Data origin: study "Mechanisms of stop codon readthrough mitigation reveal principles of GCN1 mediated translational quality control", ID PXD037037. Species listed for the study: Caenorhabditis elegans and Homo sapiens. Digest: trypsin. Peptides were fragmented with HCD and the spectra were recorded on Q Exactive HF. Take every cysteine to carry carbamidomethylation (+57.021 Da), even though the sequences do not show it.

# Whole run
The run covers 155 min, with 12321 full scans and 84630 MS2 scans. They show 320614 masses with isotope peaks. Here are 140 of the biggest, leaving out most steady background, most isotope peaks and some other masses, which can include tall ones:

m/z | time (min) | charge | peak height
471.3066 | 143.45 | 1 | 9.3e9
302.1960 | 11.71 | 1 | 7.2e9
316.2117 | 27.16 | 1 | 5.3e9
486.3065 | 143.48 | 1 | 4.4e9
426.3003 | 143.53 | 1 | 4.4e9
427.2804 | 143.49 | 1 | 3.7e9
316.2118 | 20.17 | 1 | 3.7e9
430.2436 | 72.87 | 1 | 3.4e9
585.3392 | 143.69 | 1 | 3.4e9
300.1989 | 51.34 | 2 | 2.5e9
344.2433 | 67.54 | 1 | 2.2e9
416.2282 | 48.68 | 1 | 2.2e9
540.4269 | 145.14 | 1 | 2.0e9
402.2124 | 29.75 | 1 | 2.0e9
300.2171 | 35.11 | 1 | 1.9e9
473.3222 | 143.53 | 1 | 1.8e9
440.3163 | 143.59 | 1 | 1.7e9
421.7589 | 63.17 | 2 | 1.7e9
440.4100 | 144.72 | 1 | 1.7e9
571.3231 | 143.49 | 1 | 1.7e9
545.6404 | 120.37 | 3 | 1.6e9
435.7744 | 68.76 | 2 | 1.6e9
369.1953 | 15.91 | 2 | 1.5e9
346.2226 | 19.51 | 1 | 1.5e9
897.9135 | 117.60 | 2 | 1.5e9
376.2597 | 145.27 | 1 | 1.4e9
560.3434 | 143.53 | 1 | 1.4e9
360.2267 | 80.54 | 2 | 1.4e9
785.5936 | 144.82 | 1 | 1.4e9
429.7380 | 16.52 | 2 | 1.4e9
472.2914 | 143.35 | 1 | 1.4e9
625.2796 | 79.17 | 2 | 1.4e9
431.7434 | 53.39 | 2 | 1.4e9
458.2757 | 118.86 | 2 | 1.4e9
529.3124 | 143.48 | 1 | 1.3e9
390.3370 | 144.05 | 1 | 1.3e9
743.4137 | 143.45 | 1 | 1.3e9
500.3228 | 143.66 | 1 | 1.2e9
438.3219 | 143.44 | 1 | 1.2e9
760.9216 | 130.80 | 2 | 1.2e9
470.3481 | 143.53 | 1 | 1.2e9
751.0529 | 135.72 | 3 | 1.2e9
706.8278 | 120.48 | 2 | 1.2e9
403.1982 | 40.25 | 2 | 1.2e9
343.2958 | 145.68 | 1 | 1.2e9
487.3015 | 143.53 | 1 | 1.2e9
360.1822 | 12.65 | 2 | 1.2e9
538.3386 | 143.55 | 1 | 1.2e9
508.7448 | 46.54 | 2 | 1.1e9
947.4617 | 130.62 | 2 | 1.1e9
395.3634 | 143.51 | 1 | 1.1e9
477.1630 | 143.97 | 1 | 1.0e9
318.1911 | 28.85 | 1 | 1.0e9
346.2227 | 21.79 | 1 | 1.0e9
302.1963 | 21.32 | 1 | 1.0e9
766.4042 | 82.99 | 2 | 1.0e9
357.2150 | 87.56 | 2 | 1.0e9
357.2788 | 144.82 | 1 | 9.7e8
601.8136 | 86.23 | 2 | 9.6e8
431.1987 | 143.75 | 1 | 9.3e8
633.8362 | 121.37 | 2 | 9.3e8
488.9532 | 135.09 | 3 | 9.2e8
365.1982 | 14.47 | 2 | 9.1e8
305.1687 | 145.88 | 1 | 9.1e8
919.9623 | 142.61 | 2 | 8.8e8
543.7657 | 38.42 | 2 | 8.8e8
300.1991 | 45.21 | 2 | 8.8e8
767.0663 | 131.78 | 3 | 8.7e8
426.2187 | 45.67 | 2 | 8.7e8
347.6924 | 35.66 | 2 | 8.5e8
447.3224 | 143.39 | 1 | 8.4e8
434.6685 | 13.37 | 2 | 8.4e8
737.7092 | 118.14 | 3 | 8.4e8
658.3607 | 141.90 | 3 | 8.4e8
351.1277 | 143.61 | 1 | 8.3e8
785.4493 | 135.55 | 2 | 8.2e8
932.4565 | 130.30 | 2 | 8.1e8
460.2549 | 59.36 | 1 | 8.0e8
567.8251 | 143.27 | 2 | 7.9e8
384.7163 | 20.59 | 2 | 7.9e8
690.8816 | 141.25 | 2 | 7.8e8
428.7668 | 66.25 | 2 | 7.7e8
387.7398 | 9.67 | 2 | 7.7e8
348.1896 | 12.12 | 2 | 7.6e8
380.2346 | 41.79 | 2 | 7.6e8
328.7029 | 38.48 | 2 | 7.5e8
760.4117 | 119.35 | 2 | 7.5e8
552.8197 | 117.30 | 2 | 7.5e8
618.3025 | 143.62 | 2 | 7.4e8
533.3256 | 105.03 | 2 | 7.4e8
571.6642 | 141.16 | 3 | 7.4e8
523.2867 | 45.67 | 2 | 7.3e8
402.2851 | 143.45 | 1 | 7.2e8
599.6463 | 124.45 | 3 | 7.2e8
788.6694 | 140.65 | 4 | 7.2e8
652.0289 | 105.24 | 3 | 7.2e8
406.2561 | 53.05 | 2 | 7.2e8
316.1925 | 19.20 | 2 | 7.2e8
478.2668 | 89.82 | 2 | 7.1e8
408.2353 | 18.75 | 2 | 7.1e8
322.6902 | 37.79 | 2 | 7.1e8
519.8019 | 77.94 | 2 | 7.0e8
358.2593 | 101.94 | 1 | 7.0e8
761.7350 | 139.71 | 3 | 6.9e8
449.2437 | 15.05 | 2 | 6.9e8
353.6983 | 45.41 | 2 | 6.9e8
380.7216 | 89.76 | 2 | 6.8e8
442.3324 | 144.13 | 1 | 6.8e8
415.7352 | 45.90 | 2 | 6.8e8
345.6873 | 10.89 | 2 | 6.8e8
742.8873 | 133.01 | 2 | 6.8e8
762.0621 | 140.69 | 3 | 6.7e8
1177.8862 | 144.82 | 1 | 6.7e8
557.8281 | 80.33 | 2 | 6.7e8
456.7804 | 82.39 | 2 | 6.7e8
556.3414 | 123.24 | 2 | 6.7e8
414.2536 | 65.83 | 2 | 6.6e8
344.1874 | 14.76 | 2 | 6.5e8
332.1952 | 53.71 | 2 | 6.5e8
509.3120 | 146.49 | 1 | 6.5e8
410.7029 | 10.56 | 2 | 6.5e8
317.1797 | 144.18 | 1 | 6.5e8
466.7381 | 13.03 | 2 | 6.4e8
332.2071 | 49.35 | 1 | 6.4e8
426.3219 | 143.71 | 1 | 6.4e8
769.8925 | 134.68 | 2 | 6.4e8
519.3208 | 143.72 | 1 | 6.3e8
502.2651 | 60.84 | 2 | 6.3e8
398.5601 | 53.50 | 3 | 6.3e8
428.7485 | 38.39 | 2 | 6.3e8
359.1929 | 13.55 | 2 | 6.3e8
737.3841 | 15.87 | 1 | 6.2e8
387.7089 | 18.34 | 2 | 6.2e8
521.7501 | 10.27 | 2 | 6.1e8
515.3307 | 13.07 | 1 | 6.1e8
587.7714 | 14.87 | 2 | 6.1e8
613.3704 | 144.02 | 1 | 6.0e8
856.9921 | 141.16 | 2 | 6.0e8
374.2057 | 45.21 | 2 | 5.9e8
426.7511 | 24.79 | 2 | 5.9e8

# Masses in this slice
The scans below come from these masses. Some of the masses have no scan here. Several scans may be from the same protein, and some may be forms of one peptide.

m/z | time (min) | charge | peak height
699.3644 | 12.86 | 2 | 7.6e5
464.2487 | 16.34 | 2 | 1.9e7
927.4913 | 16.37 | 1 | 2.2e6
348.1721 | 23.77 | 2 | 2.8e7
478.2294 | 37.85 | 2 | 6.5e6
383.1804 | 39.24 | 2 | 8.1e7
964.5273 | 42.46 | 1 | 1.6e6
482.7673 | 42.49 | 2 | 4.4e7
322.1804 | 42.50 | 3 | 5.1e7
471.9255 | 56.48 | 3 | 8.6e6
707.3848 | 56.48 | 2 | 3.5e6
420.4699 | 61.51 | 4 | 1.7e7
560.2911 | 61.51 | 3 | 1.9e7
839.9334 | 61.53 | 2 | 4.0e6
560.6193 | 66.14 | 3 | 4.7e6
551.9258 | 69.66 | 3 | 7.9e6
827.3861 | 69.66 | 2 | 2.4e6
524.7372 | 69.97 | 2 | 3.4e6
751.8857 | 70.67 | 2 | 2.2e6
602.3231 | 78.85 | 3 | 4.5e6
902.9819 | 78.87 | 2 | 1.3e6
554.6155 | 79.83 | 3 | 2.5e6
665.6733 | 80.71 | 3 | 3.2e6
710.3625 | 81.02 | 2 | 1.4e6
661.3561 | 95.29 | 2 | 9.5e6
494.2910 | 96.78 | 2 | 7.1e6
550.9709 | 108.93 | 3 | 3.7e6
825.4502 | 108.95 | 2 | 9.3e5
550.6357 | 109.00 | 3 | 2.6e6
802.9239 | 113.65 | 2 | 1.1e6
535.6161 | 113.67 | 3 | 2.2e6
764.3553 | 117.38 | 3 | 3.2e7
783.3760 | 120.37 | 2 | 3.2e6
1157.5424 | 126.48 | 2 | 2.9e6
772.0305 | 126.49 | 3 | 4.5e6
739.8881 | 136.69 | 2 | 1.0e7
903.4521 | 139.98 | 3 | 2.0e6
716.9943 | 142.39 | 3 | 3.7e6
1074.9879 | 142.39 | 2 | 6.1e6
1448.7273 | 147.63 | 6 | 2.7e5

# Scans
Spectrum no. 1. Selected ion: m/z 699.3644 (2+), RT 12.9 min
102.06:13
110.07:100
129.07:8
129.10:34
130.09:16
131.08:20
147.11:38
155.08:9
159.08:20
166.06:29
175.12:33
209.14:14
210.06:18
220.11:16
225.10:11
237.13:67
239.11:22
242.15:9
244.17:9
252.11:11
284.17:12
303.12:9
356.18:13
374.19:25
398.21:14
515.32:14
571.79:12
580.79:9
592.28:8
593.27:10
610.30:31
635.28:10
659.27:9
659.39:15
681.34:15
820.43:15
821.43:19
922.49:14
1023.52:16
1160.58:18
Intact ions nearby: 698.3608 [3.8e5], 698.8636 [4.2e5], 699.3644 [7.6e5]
Proposed sequence: no peptide assigned

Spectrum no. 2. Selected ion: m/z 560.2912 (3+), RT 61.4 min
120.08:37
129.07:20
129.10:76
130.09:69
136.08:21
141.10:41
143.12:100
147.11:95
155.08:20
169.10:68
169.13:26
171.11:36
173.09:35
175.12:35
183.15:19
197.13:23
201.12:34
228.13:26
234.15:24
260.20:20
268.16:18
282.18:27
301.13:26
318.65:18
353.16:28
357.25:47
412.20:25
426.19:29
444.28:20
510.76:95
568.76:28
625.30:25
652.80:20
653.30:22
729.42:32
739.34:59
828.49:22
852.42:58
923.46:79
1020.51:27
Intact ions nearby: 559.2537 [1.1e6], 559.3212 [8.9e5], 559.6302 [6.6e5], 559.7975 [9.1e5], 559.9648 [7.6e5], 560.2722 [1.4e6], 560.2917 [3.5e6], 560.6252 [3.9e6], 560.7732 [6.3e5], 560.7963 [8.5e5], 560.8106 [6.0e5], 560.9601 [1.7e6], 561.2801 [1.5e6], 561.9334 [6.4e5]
Proposed sequence: TNHYTPHVEGVSPLK
Match confidence: very high, 99%
Source protein: Putative H/ACA ribonucleoprotein complex subunit 4 (dkc-1, O17919)
Marked peaks:
129.10,y1-H2O
130.09,y1-NH3
136.08,imm Y
147.11,y1
260.20,y2
353.16,b3
357.25,y3
426.19,b7++
444.28,y4
568.76,b10++
652.80,b12-H2O++
653.30,b12-NH3++
729.42,y7
828.49,y8

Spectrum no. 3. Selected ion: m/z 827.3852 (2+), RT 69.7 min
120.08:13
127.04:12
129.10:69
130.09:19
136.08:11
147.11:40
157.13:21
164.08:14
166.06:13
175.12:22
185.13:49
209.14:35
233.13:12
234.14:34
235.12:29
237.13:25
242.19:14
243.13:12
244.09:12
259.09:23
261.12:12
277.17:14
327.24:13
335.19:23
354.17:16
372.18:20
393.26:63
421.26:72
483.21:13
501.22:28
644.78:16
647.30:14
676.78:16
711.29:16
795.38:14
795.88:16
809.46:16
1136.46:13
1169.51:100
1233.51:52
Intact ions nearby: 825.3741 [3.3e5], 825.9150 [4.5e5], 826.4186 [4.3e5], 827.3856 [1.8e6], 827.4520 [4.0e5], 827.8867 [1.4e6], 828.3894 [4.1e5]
Proposed sequence: ALVHPYFDNM[Oxidation]DTSK
Match confidence: very high, 99%
Source protein: Cyclin-dependent kinase 1 (cdk-1, P34556)
Marked peaks:
120.08,imm F
129.10,y1-H2O
130.09,y1-NH3
136.08,imm Y
147.11,y1
157.13,a2
185.13,b2
234.14,y2
335.19,y3
393.26,a4
421.26,b4
647.30,y6-CH4SO
676.78,y11-H2O++
711.29,y6
1136.46,y9
1169.51,y10-CH4SO
1233.51,y10

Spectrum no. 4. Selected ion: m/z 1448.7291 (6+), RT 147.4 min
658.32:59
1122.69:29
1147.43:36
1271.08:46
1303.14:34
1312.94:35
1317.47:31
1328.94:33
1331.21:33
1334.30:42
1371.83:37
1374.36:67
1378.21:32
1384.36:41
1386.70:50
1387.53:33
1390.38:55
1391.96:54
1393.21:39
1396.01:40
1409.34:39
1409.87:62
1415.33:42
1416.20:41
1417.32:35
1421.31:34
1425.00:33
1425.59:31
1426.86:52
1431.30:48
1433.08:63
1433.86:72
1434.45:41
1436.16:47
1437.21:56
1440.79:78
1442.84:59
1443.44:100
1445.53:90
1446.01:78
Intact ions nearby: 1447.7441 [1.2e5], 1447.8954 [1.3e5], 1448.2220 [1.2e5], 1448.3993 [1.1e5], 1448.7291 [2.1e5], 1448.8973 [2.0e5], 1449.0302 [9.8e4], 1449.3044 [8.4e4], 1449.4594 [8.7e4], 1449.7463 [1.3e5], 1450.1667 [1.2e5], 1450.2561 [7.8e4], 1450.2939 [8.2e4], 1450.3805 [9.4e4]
Proposed sequence: none found

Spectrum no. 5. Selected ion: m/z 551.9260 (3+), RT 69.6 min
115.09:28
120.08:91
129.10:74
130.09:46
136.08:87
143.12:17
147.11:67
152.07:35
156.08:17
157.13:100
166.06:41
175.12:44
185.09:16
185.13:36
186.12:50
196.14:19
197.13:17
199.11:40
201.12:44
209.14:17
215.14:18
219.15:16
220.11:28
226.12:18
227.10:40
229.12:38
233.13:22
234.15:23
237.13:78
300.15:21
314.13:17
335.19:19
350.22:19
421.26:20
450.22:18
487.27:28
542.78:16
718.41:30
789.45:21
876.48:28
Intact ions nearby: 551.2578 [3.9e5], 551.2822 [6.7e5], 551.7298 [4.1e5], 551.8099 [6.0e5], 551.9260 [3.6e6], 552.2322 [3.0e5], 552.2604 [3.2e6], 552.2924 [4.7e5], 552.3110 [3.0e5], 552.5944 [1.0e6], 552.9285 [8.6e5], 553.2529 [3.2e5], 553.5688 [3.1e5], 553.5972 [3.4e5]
The same neutral mass as scan 3, at another charge and at about the same time. The peaks in common include scan 3's b2, b4, y1, y2 and y3.
Proposed sequence: ALVHPYFDNM[Oxidation]DTSK
Match confidence: high, 90%
Source protein: Cyclin-dependent kinase 1 (cdk-1, P34556)
Marked peaks:
120.08,imm F
129.10,y1-H2O
130.09,y1-NH3
136.08,imm Y
147.11,y1
157.13,a2
185.13,b2
234.15,y2
335.19,y3
350.22,internal LVH
421.26,b4
450.22,y4

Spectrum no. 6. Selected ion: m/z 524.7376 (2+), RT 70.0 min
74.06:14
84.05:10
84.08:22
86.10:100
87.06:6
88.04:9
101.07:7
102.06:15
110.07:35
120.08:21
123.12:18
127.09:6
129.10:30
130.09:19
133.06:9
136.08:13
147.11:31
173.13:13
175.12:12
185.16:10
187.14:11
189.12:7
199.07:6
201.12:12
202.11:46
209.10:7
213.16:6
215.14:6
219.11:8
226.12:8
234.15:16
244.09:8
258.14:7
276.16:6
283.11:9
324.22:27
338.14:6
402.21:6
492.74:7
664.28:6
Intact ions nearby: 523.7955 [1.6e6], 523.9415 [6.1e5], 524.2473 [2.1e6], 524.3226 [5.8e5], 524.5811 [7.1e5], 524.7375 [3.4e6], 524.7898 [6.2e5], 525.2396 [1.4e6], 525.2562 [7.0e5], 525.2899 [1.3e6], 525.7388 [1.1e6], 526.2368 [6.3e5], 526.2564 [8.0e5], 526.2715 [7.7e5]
Proposed sequence: M[Oxidation]YDEFLSK
Match confidence: high, 90%
Source protein: cAMP-dependent protein kinase regulatory subunit (kin-2, P30625)
Marked peaks:
84.05,imm E-H2O
84.08,imm K-NH3
86.10,imm L/I
88.04,imm D
102.06,imm E
120.08,imm F
129.10,y1-H2O
130.09,y1-NH3
136.08,imm Y
147.11,y1
234.15,y2
283.11,a2
492.74,precursor-CH4SO++

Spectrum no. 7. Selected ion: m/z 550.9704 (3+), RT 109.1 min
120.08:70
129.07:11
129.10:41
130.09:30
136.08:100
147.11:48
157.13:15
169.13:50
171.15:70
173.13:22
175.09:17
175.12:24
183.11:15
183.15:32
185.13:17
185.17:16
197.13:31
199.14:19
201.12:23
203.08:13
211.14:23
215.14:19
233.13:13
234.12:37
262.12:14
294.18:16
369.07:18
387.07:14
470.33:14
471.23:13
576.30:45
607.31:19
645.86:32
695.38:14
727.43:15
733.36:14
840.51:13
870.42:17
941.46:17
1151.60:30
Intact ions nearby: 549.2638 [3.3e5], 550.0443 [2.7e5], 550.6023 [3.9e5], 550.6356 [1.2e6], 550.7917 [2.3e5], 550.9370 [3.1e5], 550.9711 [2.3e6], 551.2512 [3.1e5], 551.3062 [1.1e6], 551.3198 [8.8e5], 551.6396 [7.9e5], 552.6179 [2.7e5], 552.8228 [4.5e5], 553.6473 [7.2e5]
Proposed sequence: YPVTVLVRDPDTFK isolated at M+1
Match confidence: high, 90%
Source protein: LiPocalin-Related protein (lpr-3, G5EEA2)
Marked peaks:
120.08,imm F
129.10,y1-H2O
130.09,y1-NH3
136.08,imm Y
147.11,y1
233.13,a2
294.18,y2
607.31,y5
645.86,y11++
695.38,y12++

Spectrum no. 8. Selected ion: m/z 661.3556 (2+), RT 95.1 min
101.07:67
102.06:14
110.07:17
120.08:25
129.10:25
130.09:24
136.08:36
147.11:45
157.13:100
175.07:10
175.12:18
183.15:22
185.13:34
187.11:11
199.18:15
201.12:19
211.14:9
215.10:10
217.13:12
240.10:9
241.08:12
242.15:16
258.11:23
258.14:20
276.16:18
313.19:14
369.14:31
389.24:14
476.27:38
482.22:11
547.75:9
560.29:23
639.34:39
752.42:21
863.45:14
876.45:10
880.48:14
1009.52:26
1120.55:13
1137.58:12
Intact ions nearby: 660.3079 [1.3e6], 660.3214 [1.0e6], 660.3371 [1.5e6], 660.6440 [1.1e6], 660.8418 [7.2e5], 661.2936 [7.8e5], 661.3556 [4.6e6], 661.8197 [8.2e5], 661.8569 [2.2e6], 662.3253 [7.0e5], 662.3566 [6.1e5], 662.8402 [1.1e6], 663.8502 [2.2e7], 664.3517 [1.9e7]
Proposed sequence: ALQEQLYSLEK
Match confidence: very high, 99%
Source protein: Neuropeptide-like peptides nlp-40 (nlp-40, Q9N4D8)
Marked peaks:
101.07,imm Q
102.06,imm E
129.10,y1-H2O
130.09,y1-NH3
136.08,imm Y
147.11,y1
157.13,a2
185.13,b2
201.12,internal SL
240.10,internal QE-H2O
242.15,internal LQ
258.11,internal QE
258.14,y2-H2O
276.16,y2
313.19,b3
389.24,y3
476.27,y4
560.29,y9-H2O++
639.34,y5
752.42,y6
863.45,y7-NH3
880.48,y7
1009.52,y8
1120.55,y9-NH3
1137.58,y9

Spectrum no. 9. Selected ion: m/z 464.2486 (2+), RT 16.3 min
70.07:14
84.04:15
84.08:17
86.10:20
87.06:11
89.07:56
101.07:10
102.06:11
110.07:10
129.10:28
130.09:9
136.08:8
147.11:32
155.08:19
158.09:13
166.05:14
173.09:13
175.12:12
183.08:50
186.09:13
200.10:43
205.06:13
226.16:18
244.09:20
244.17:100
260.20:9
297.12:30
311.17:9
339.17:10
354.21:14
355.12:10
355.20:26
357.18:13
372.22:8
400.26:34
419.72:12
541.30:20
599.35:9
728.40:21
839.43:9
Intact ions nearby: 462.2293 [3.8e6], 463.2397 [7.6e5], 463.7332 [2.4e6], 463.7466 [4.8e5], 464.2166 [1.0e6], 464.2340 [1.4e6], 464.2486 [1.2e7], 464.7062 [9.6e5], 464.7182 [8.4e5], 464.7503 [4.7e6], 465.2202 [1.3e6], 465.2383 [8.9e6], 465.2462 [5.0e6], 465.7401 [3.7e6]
Proposed sequence: AQENIQPK
Match confidence: very high, 99%
Source protein: Protein linkin (lnkn-1, P30639)
Marked peaks:
70.07,imm P
84.04,imm E-H2O
84.08,imm K-NH3
86.10,imm L/I
87.06,imm N
101.07,imm Q
102.06,imm E
129.10,y1-H2O
130.09,y1-NH3
147.11,y1
183.08,b2-NH3
200.10,b2
226.16,y2-H2O
244.09,internal EN
244.17,y2
339.17,internal ENI-H2O
354.21,y3-H2O
355.20,y3-NH3
357.18,internal ENI
372.22,y3
419.72,y7-H2O++
599.35,y5
728.40,y6
839.43,y7-NH3

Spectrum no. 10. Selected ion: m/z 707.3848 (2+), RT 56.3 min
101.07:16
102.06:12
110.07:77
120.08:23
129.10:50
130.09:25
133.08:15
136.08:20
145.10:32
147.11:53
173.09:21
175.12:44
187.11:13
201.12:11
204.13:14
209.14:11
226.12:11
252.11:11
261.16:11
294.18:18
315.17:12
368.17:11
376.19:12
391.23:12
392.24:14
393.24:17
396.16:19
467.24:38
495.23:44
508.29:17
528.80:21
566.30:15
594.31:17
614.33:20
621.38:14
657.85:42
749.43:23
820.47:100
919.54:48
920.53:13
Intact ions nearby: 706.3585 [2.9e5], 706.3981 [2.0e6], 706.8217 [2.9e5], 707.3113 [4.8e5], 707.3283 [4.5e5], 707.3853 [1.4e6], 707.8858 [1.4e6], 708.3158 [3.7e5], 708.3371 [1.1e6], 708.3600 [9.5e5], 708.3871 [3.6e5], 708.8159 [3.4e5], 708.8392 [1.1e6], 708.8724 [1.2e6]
Proposed sequence: VSGGGHVAQIYAVR
Match confidence: very high, 99%
Source protein: Small ribosomal subunit protein uS9 (rps-16, Q22054)
Marked peaks:
101.07,imm Q
110.07,imm H
136.08,imm Y
175.12,y1
187.11,b2
226.12,b3-H2O
252.11,internal GGH
467.24,a6
495.23,b6
508.29,y4
528.80,y9++
566.30,a7
594.31,b7
614.33,y12++
621.38,y5
657.85,y13++
749.43,y6
820.47,y7
919.54,y8

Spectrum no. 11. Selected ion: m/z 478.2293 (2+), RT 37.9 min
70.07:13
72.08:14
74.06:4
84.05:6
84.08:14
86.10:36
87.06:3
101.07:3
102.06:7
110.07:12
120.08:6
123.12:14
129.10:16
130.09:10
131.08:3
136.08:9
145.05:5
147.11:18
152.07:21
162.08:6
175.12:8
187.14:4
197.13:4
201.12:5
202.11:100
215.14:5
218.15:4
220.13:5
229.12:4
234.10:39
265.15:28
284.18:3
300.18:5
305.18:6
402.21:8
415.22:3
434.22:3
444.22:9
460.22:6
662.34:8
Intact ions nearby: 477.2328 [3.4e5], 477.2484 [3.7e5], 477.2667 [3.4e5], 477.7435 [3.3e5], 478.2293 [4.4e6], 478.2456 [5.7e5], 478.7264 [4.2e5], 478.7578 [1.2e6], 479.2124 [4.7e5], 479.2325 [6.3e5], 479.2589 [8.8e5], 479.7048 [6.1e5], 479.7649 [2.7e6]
Proposed sequence: unknown

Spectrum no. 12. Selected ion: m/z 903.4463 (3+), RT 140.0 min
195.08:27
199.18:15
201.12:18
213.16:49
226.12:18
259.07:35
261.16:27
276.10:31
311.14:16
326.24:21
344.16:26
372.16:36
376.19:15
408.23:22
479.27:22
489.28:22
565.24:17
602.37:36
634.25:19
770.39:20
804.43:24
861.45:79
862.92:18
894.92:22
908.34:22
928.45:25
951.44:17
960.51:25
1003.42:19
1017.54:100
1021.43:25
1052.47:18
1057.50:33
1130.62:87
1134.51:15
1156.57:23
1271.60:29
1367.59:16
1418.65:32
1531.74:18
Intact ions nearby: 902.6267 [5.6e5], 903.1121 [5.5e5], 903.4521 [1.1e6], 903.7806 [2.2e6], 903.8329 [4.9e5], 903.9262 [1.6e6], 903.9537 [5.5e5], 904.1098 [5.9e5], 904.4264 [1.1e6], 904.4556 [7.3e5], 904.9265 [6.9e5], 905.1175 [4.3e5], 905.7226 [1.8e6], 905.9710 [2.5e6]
Proposed sequence: M[Oxidation]TGGSSGGEGALLGSGGSVIGVGSDIGGSIR
Match confidence: high, 90%
Source protein: Amidase domain-containing protein (CELE_Y53F4B.18, Q9NAB7)
Marked peaks:
489.28,y5
602.37,y6
804.43,y8
861.45,y9
908.34,b11
960.51,y10
1003.42,b12-H2O
1017.54,y11
1021.43,b12
1130.62,y12
1134.51,b13
Another precursor seems to contribute: VLLLDEATSALDSDSEK, charge 2, m/z 903.46; its peaks: b2 213.16, b3 326.24, y9 951.44, y10 1052.47, y13 1367.59

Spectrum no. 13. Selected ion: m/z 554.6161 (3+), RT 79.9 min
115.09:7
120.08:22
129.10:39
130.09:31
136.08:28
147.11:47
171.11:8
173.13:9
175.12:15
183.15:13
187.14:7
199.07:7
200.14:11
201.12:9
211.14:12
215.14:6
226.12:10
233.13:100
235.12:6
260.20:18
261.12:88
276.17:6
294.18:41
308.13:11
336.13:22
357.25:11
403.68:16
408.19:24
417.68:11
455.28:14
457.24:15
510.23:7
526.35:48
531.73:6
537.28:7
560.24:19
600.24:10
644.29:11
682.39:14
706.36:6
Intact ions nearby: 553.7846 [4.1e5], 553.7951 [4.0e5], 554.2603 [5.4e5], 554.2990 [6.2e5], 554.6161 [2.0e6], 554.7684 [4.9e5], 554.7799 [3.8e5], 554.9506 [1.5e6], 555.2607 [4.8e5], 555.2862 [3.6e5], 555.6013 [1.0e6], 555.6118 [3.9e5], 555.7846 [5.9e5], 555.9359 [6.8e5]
Relative to scan 2, the neutral mass is about 17.03 Da lighter. The peaks in common include that scan's y1, y2 and y3. Moved by the same mass, divided by the ion's charge: scan 2's b3 to 336.13, b7++ to 417.68, b10++ to 560.24.
Proposed sequence: TN[Ammonia-loss]HYTPHVEGVSPLK
Match confidence: moderate, 70%
Source protein: Putative H/ACA ribonucleoprotein complex subunit 4 (dkc-1, O17919), if the peptide is right
Marked peaks:
129.10,y1-H2O
130.09,y1-NH3
136.08,imm Y
147.11,y1
199.07,b2
260.20,y2
308.13,a3
336.13,b3
357.25,y3
417.68,b7++
531.73,b9++
560.24,b10++
600.24,b5
644.29,b12-H2O++

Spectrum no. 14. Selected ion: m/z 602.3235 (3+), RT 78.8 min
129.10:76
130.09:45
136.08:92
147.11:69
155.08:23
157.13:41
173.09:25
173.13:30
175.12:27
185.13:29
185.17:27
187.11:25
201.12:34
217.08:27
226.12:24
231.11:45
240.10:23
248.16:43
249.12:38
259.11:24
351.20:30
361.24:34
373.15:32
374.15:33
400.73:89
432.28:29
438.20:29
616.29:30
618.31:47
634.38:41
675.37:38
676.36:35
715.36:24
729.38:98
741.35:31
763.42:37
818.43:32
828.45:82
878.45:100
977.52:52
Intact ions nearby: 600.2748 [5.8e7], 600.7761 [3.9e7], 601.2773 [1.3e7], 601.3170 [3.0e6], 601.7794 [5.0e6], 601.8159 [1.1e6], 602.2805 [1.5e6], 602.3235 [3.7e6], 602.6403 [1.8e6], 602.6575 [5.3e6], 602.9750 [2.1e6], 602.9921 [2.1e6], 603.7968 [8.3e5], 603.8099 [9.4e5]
Proposed sequence: KKEDDLVVDETTALTK
Match confidence: very high, 99%
Source protein: Zinc transporter ZIP3 (zipt-2.4, P91348)
Marked peaks:
129.10,b2++
130.09,y1-NH3
147.11,y1
155.08,internal TA-H2O
157.13,internal AL-CO
173.09,internal TA
185.13,internal AL
248.16,y2
361.24,y3
432.28,y4
616.29,b5
634.38,y6
729.38,b6
763.42,y7
828.45,b7
878.45,y8
977.52,y9

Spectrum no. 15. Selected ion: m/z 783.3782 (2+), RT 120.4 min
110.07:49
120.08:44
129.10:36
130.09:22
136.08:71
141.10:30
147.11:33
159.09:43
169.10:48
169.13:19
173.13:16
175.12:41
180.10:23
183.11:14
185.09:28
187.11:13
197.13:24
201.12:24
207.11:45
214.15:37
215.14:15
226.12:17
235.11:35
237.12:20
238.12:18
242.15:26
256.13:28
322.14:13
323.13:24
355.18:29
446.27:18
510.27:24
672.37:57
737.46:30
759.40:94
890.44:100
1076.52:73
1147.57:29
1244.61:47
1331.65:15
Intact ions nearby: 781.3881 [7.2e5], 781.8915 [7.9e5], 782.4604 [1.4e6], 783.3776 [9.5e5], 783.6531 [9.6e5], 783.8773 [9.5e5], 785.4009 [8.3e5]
Proposed sequence: AYSPAWMSPEALSR
Match confidence: very high, 99%
Source protein: Integrin-linked protein kinase homolog pat-4 (pat-4, Q9TZC4)
Marked peaks:
136.08,imm Y
141.10,internal PA-CO
159.09,imm W
169.10,internal PA
173.13,internal LS-CO
175.12,y1
183.11,internal LS-H2O
185.09,internal SP
201.12,internal LS
207.11,a2
235.11,b2
238.12,internal SPA-H2O
256.13,internal SPA
322.14,b3
355.18,internal PAW
446.27,y4
672.37,y6
759.40,y7
890.44,y8
1076.52,y9
1147.57,y10
1244.61,y11
1331.65,y12

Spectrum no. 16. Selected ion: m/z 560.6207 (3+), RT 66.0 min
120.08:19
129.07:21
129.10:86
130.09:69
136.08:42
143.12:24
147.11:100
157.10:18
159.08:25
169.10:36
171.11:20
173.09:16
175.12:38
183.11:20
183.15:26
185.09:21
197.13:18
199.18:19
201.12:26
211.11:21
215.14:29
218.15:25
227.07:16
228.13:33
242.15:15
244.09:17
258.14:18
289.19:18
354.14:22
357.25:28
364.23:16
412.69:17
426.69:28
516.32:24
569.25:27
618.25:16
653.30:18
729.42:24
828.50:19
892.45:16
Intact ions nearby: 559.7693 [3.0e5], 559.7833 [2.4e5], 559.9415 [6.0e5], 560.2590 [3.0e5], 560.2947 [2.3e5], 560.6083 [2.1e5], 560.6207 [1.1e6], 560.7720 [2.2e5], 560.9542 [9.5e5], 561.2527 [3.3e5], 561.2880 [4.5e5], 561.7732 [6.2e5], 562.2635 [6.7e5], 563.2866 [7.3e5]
Compared with scan 2, this peptide measures about 0.99 Da heavier. Recurring here: scan 2's y1, y3 and y7. Moved by the same mass, divided by the ion's charge: that scan's b3 to 354.14, b7++ to 426.69, b10++ to 569.25.
Proposed sequence: TN[Deamidated]HYTPHVEGVSPLK
Match confidence: high, 95%
Source protein: Putative H/ACA ribonucleoprotein complex subunit 4 (dkc-1, O17919)
Marked peaks:
129.10,y1-H2O
130.09,y1-NH3
136.08,imm Y
147.11,y1
354.14,b3
357.25,y3
426.69,b7++
569.25,b10++
618.25,b5
653.30,b12-H2O++
729.42,y7

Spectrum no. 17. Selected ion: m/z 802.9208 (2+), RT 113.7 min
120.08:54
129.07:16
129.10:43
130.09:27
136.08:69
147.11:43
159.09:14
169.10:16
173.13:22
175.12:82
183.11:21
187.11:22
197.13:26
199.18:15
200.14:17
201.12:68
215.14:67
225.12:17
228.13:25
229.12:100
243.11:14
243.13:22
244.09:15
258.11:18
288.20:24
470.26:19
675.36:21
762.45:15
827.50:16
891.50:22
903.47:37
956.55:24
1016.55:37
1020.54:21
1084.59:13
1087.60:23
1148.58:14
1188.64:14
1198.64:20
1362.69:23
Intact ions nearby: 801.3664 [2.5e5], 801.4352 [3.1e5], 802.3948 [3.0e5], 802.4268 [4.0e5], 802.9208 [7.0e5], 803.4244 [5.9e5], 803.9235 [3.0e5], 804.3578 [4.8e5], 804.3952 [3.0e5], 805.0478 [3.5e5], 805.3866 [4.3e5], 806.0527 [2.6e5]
Proposed sequence: EISSTALVESYIHR
Match confidence: very high, 99%
Source protein: Amidase domain-containing protein (CELE_Y53F4B.18, Q9NAB7)
Marked peaks:
136.08,imm Y
175.12,y1
215.14,a2
225.12,b2-H2O
243.13,b2
675.36,y5
903.47,y7
1016.55,y8
1087.60,y9
1188.64,y10
1362.69,y12

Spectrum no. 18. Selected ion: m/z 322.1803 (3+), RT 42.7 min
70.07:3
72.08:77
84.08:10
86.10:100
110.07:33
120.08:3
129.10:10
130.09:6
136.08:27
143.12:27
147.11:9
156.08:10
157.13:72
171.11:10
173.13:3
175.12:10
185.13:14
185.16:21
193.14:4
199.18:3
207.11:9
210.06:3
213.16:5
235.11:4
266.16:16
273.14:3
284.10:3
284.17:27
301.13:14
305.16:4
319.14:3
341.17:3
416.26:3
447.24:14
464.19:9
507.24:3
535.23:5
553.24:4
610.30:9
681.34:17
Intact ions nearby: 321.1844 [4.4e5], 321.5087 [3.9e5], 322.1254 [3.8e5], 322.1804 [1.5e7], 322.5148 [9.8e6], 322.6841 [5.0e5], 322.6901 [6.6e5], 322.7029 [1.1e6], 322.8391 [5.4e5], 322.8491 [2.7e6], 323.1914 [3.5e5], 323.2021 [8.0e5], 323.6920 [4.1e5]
Proposed sequence: ALVAYYHK
Match confidence: very high, 99%
Source protein: Small ribosomal subunit protein uS9 (rps-16, Q22054)
Marked peaks:
72.08,imm V
84.08,imm K-NH3
86.10,imm L/I
110.07,imm H
129.10,y1-H2O
130.09,y1-NH3
136.08,imm Y
143.12,internal VA-CO
147.11,y1
157.13,a2
171.11,internal VA
185.13,b2
185.16,internal LV-CO
207.11,internal AY-CO
213.16,internal LV
235.11,internal AY
266.16,y2-H2O
273.14,internal YH-CO
284.17,y2
301.13,internal YH
341.17,y5++
447.24,y3
464.19,internal YYH
610.30,y4
681.34,y5

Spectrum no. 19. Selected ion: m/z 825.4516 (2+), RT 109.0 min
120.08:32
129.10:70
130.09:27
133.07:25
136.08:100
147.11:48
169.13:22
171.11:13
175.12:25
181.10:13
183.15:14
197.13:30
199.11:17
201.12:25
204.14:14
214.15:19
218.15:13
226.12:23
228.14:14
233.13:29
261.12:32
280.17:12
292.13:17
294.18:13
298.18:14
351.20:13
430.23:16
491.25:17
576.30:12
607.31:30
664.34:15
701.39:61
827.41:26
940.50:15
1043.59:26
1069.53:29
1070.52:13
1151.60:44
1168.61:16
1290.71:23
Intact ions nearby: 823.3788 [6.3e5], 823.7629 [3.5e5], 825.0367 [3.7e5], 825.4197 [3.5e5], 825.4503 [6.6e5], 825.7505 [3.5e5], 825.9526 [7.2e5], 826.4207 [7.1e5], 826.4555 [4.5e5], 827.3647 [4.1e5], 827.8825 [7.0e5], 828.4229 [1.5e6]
Proposed sequence: YPVTVLVRDPDTFK
Match confidence: high, 90%
Source protein: LiPocalin-Related protein (lpr-3, G5EEA2)
Marked peaks:
120.08,imm F
129.10,y1-H2O
130.09,y1-NH3
136.08,imm Y
147.11,y1
233.13,a2
261.12,b2
280.17,internal PVT-H2O
294.18,y2
298.18,internal PVT
607.31,y5
1043.59,b9
1290.71,y11

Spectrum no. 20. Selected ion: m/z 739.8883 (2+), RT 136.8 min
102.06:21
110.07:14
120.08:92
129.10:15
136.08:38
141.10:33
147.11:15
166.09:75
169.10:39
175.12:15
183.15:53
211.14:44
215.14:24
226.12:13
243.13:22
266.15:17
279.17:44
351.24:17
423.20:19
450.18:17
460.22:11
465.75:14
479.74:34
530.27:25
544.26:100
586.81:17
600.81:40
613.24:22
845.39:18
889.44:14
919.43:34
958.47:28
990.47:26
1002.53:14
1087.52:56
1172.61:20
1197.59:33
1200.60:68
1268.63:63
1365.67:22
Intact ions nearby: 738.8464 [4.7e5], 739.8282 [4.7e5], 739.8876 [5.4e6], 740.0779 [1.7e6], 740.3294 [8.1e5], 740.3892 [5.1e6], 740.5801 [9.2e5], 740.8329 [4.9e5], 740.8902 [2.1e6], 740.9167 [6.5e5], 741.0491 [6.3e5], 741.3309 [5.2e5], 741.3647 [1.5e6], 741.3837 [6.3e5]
Proposed sequence: LPAGNYRGELELF
Match confidence: low, 50%
Also possible: LPAGNYRGEELLF - low, 45%
Source protein: Cyclin-dependent kinase 1 (cdk-1, P34556), if the peptide is right
Marked peaks under the best match:
102.06,imm E
120.08,imm F
136.08,imm Y
141.10,internal PA-CO
166.09,y1
169.10,internal PA
183.15,a2
211.14,b2
215.14,internal EL-CO
226.12,internal PAG
243.13,internal EL
279.17,y2
479.74,b9++
600.81,b11++
958.47,b9
1172.61,a11
1197.59,y10
1200.60,b11
1268.63,y11
1365.67,y12

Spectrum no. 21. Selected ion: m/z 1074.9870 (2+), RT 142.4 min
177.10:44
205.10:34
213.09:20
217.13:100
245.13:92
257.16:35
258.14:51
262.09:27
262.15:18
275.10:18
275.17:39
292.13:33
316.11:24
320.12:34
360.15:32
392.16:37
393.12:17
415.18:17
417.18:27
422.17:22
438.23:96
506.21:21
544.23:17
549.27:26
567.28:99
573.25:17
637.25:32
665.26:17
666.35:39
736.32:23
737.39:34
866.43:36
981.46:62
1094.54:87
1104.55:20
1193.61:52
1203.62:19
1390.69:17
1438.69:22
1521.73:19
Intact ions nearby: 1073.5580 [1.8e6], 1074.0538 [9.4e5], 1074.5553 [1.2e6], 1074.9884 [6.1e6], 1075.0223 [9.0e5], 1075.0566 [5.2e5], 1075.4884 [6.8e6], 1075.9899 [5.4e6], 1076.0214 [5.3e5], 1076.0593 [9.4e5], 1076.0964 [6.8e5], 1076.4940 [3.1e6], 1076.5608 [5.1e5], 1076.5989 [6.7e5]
Proposed sequence: GFDPFM[Oxidation]NMVIDEAVEYQK
Match confidence: high, 95%
Source protein: Probable small nuclear ribonucleoprotein G (snr-7, Q9N4G9)
Marked peaks:
177.10,a2
205.10,b2
213.09,internal DP
217.13,internal PF-CO
245.13,internal PF
257.16,y2-H2O
258.14,y2-NH3
262.09,internal M[Oxidation]N
275.17,y2
292.13,a3
316.11,internal DEA
320.12,b3
360.15,internal FDP
392.16,internal PFM[Oxidation]
415.18,internal DEAV
417.18,b4
438.23,y3
506.21,internal PFM[Oxidation]N
549.27,y4-H2O
567.28,y4
637.25,internal PFM[Oxidation]NM
666.35,y5
736.32,internal PFM[Oxidation]NMV
737.39,y6
866.43,y7
981.46,y8
1094.54,y9
1193.61,y10
1438.69,y12
1521.73,y13-CH4SO

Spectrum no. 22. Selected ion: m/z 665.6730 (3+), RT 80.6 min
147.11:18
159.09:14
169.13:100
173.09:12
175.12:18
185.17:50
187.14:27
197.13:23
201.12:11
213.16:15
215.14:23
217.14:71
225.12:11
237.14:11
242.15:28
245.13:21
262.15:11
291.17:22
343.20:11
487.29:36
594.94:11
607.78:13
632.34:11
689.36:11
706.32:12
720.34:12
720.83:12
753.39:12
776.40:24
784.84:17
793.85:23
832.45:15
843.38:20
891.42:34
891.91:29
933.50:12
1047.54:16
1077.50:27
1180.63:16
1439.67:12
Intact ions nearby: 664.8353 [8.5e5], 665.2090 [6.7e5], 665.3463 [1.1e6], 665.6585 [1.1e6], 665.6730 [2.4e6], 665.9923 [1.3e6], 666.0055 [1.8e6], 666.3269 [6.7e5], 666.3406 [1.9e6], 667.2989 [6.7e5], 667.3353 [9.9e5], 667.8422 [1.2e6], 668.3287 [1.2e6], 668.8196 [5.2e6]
Proposed sequence: IMAGENAQSLNLHEPVSGK
Match confidence: high, 90%
Source protein: Amidase domain-containing protein (CELE_Y53F4B.18, Q9NAB7)
Marked peaks:
147.11,y1
217.14,a2
245.13,b2
291.17,y3
487.29,y5
753.39,y7
1180.63,y11
Another precursor seems to contribute: LQTLVNDYNTTEEVARK, charge 3, m/z 665.35; its peaks: b2 242.15, b3 343.20, y7 832.45, y8 933.50, y9 1047.54, y12 1439.67

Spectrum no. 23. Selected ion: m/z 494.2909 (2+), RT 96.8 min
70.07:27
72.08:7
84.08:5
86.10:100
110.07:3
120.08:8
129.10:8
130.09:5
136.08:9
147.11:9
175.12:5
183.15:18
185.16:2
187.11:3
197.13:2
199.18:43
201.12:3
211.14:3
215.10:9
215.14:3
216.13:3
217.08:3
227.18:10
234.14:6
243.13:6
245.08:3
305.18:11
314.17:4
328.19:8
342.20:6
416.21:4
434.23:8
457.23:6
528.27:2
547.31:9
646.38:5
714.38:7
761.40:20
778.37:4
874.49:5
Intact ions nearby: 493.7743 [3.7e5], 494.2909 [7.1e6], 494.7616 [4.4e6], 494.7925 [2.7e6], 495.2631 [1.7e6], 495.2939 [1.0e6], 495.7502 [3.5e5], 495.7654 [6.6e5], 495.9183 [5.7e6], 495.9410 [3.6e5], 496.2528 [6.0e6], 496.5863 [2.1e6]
Proposed sequence: LLDVLEASK
Match confidence: very high, 99%
Source protein: Protein linkin (lnkn-1, P30639)
Marked peaks:
72.08,imm V
84.08,imm K-NH3
86.10,imm L/I
129.10,y1-H2O
130.09,y1-NH3
147.11,y1
187.11,internal DV-CO
199.18,a2
215.10,internal DV
215.14,internal LE-CO
216.13,y2-H2O
227.18,b2
234.14,y2
243.13,internal LE
305.18,y3
314.17,internal LEA
328.19,internal LDV
342.20,b3
416.21,y4-H2O
434.23,y4
457.23,internal DVLE
547.31,y5
646.38,y6
761.40,y7
874.49,y8

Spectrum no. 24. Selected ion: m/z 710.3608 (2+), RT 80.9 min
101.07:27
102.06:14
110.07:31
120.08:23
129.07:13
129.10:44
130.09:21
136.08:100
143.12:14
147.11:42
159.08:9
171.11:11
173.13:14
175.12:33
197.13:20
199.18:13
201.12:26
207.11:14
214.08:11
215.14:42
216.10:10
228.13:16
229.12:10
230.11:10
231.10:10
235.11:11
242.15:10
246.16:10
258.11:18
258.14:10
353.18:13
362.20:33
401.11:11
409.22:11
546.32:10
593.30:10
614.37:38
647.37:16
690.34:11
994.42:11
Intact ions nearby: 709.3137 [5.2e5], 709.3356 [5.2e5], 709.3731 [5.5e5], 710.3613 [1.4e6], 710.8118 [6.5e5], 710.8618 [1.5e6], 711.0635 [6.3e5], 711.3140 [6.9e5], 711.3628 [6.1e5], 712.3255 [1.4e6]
Proposed sequence: EIQECITAISQK
Match confidence: high, 90%
Source protein: DNA repair protein rad-50 (rad-50, O44199)
Marked peaks:
101.07,imm Q
102.06,a1
129.10,y1-H2O
130.09,y1-NH3
147.11,y1
215.14,a2
258.14,y2-NH3
353.18,b3-H2O
362.20,y3
546.32,y5
647.37,y6

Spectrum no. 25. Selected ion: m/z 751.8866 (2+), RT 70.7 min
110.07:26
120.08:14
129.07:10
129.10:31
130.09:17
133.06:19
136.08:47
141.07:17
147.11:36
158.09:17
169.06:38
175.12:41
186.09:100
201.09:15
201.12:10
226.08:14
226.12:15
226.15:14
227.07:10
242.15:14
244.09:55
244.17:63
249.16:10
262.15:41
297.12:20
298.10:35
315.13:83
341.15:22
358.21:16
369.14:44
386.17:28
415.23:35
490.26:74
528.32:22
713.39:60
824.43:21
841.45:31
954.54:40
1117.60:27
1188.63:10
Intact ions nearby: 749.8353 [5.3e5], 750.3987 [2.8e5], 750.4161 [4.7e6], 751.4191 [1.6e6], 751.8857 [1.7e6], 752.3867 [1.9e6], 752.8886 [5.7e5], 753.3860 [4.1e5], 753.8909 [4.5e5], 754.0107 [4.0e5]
Proposed sequence: NEAARMAALVEAEK
Match confidence: low, 60%
Source protein: Myomegalin (PDE4DIP, Q5VU43, Homo sapiens), if the peptide is right
Marked peaks:
129.10,y1-H2O
130.09,y1-NH3
147.11,y1
226.08,b2-H2O
227.07,b2-NH3
244.09,b2
297.12,b3-H2O
298.10,b3-NH3
315.13,b3
369.14,b4-NH3
386.17,b4
1117.60,y10

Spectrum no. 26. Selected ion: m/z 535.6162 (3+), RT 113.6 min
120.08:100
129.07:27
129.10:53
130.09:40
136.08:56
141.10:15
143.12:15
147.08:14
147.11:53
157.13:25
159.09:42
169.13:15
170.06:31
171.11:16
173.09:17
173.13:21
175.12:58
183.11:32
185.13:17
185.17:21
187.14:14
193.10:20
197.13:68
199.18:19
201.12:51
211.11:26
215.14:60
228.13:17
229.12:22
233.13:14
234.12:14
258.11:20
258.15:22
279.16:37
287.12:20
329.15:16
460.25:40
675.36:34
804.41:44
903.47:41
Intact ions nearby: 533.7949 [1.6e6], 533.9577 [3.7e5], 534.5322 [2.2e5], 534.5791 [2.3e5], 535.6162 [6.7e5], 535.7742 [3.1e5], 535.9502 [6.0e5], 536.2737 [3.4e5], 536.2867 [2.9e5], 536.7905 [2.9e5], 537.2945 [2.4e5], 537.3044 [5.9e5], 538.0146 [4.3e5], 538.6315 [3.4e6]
The same neutral mass as scan 17, in a different charge state and at about the same time. The peaks in common include scan 17's y1, y5 and y7.
Proposed sequence: EISSTALVESYIHR
Match confidence: high, 90%
Source protein: Amidase domain-containing protein (CELE_Y53F4B.18, Q9NAB7)
Marked peaks:
136.08,imm Y
175.12,y1
215.14,a2
675.36,y5
804.41,y6
903.47,y7

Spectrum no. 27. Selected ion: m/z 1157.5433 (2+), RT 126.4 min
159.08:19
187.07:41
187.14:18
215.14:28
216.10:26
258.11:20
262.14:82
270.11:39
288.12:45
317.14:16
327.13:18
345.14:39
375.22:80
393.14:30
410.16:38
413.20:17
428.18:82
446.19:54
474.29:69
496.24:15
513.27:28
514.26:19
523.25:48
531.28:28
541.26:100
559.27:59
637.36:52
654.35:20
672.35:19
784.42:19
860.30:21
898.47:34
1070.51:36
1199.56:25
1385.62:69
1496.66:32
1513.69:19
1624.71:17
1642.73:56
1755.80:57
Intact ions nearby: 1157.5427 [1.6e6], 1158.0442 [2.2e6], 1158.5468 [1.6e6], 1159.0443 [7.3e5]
Proposed sequence: SAGETIIEQGEEGDNFYVIDK
Match confidence: very high, 99%
Source protein: cAMP-dependent protein kinase regulatory subunit (kin-2, P30625)
Marked peaks:
159.08,b2
187.07,internal GE
187.14,internal TI-CO
215.14,internal TI
216.10,b3
258.11,internal EQ
262.14,y2
270.11,internal GET-H2O
288.12,internal GET
317.14,a4
327.13,b4-H2O
345.14,b4
375.22,y3
428.18,b5-H2O
446.19,b5
474.29,y4
531.28,a6
541.26,b6-H2O
559.27,b6
637.36,y5
654.35,b7-H2O
672.35,b7
784.42,y6
898.47,y7
1070.51,y9
1199.56,y10
1385.62,y12
1496.66,y13-NH3
1513.69,y13
1624.71,y14-H2O
1642.73,y14
1755.80,y15

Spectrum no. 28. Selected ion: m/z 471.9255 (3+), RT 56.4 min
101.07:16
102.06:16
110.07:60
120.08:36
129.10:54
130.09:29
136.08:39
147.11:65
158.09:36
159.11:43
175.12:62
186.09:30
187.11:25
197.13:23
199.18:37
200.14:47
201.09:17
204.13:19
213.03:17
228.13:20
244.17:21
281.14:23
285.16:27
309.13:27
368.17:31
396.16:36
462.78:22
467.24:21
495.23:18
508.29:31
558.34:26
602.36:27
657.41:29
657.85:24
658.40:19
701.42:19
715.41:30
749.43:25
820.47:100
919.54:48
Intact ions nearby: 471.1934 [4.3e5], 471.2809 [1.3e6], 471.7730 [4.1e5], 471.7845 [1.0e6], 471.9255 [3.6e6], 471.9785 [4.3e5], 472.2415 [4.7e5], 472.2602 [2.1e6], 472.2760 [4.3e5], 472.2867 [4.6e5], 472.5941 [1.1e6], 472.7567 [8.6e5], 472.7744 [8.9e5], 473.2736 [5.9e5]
Same neutral mass as scan 10, at another charge and at about the same time. The peaks in common include that scan's b2, b6, y1, y4, y6, y7, y8 and y13++.
Proposed sequence: VSGGGHVAQIYAVR
Match confidence: very high, 99%
Source protein: Small ribosomal subunit protein uS9 (rps-16, Q22054)
Marked peaks:
101.07,imm Q
110.07,imm H
136.08,imm Y
158.09,y1-NH3
159.11,a2
175.12,y1
187.11,b2
309.13,internal GGGH
467.24,a6
495.23,b6
508.29,y4
657.85,y13++
749.43,y6
820.47,y7
919.54,y8

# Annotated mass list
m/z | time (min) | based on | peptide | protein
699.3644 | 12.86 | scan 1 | unknown | -
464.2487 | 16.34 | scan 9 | AQENIQPK | lnkn-1
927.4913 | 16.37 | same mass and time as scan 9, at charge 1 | AQENIQPK | lnkn-1
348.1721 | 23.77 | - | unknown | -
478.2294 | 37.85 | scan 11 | unknown | -
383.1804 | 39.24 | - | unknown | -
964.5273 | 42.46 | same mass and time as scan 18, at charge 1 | ALVAYYHK | rps-16
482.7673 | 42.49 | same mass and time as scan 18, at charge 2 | ALVAYYHK | rps-16
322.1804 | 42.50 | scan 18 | ALVAYYHK | rps-16
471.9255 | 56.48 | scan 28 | VSGGGHVAQIYAVR | rps-16
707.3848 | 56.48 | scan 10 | VSGGGHVAQIYAVR | rps-16
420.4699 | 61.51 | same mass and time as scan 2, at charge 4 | TNHYTPHVEGVSPLK | dkc-1
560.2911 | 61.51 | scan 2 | TNHYTPHVEGVSPLK | dkc-1
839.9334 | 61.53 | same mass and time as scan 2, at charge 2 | TNHYTPHVEGVSPLK | dkc-1
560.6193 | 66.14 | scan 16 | TN[Deamidated]HYTPHVEGVSPLK | dkc-1
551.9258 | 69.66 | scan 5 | ALVHPYFDNM[Oxidation]DTSK | cdk-1
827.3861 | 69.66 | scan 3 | ALVHPYFDNM[Oxidation]DTSK | cdk-1
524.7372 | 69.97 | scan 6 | M[Oxidation]YDEFLSK | kin-2
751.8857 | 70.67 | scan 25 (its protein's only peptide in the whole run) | NEAARMAALVEAEK (uncertain) | PDE4DIP, if the peptide is right (rests on one peptide)
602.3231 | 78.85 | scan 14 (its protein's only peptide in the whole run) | KKEDDLVVDETTALTK | zipt-2.4 (rests on one peptide)
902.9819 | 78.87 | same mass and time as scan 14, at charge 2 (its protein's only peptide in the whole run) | KKEDDLVVDETTALTK | zipt-2.4 (rests on one peptide)
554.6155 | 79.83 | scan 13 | TN[Ammonia-loss]HYTPHVEGVSPLK (uncertain) | dkc-1, if the peptide is right
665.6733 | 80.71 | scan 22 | IMAGENAQSLNLHEPVSGK | Amidase domain-containing protein (Q9NAB7)
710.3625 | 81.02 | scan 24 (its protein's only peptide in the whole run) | EIQECITAISQK | rad-50 (rests on one peptide)
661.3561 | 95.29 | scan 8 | ALQEQLYSLEK | nlp-40
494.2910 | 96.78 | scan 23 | LLDVLEASK | lnkn-1
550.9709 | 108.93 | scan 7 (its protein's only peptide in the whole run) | YPVTVLVRDPDTFK isolated at M+1 | lpr-3 (rests on one peptide)
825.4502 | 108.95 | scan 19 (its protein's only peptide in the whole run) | YPVTVLVRDPDTFK | lpr-3 (rests on one peptide)
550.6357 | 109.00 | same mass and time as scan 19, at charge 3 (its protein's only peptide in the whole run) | YPVTVLVRDPDTFK | lpr-3 (rests on one peptide)
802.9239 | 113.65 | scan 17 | EISSTALVESYIHR | Amidase domain-containing protein (Q9NAB7)
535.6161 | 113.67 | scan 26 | EISSTALVESYIHR | Amidase domain-containing protein (Q9NAB7)
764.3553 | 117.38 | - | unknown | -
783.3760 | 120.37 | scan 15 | AYSPAWMSPEALSR | pat-4
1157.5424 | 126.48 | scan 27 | SAGETIIEQGEEGDNFYVIDK | kin-2
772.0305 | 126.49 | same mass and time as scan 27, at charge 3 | SAGETIIEQGEEGDNFYVIDK | kin-2
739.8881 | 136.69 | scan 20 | LPAGNYRGELELF (uncertain) | cdk-1, if the peptide is right
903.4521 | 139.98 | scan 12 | M[Oxidation]TGGSSGGEGALLGSGGSVIGVGSDIGGSIR | Amidase domain-containing protein (Q9NAB7)
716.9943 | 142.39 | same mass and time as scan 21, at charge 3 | GFDPFM[Oxidation]NMVIDEAVEYQK | snr-7
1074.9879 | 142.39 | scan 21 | GFDPFM[Oxidation]NMVIDEAVEYQK | snr-7
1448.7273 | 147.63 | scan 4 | unknown | -

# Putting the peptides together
- Scans 6 and 27: 2 peptides of cAMP-dependent protein kinase regulatory subunit (kin-2, P30625). These scans cover residues 144-164 and 230-237 of its 366 residues.
- Scans 9 and 23: 2 peptides of Protein linkin (lnkn-1, P30639). These scans cover residues 62-70 and 370-377 of its 599 residues.
- Scans 10, 18 and 28: 2 peptides of Small ribosomal subunit protein uS9 (rps-16, Q22054). These scans cover residues 70-83 and 89-96 of its 144 residues.
- Scans 12, 17, 22 and 26: 3 peptides of Amidase domain-containing protein (CELE_Y53F4B.18, Q9NAB7). These scans cover residues 66-79, 205-235 and 288-306 of its 535 residues.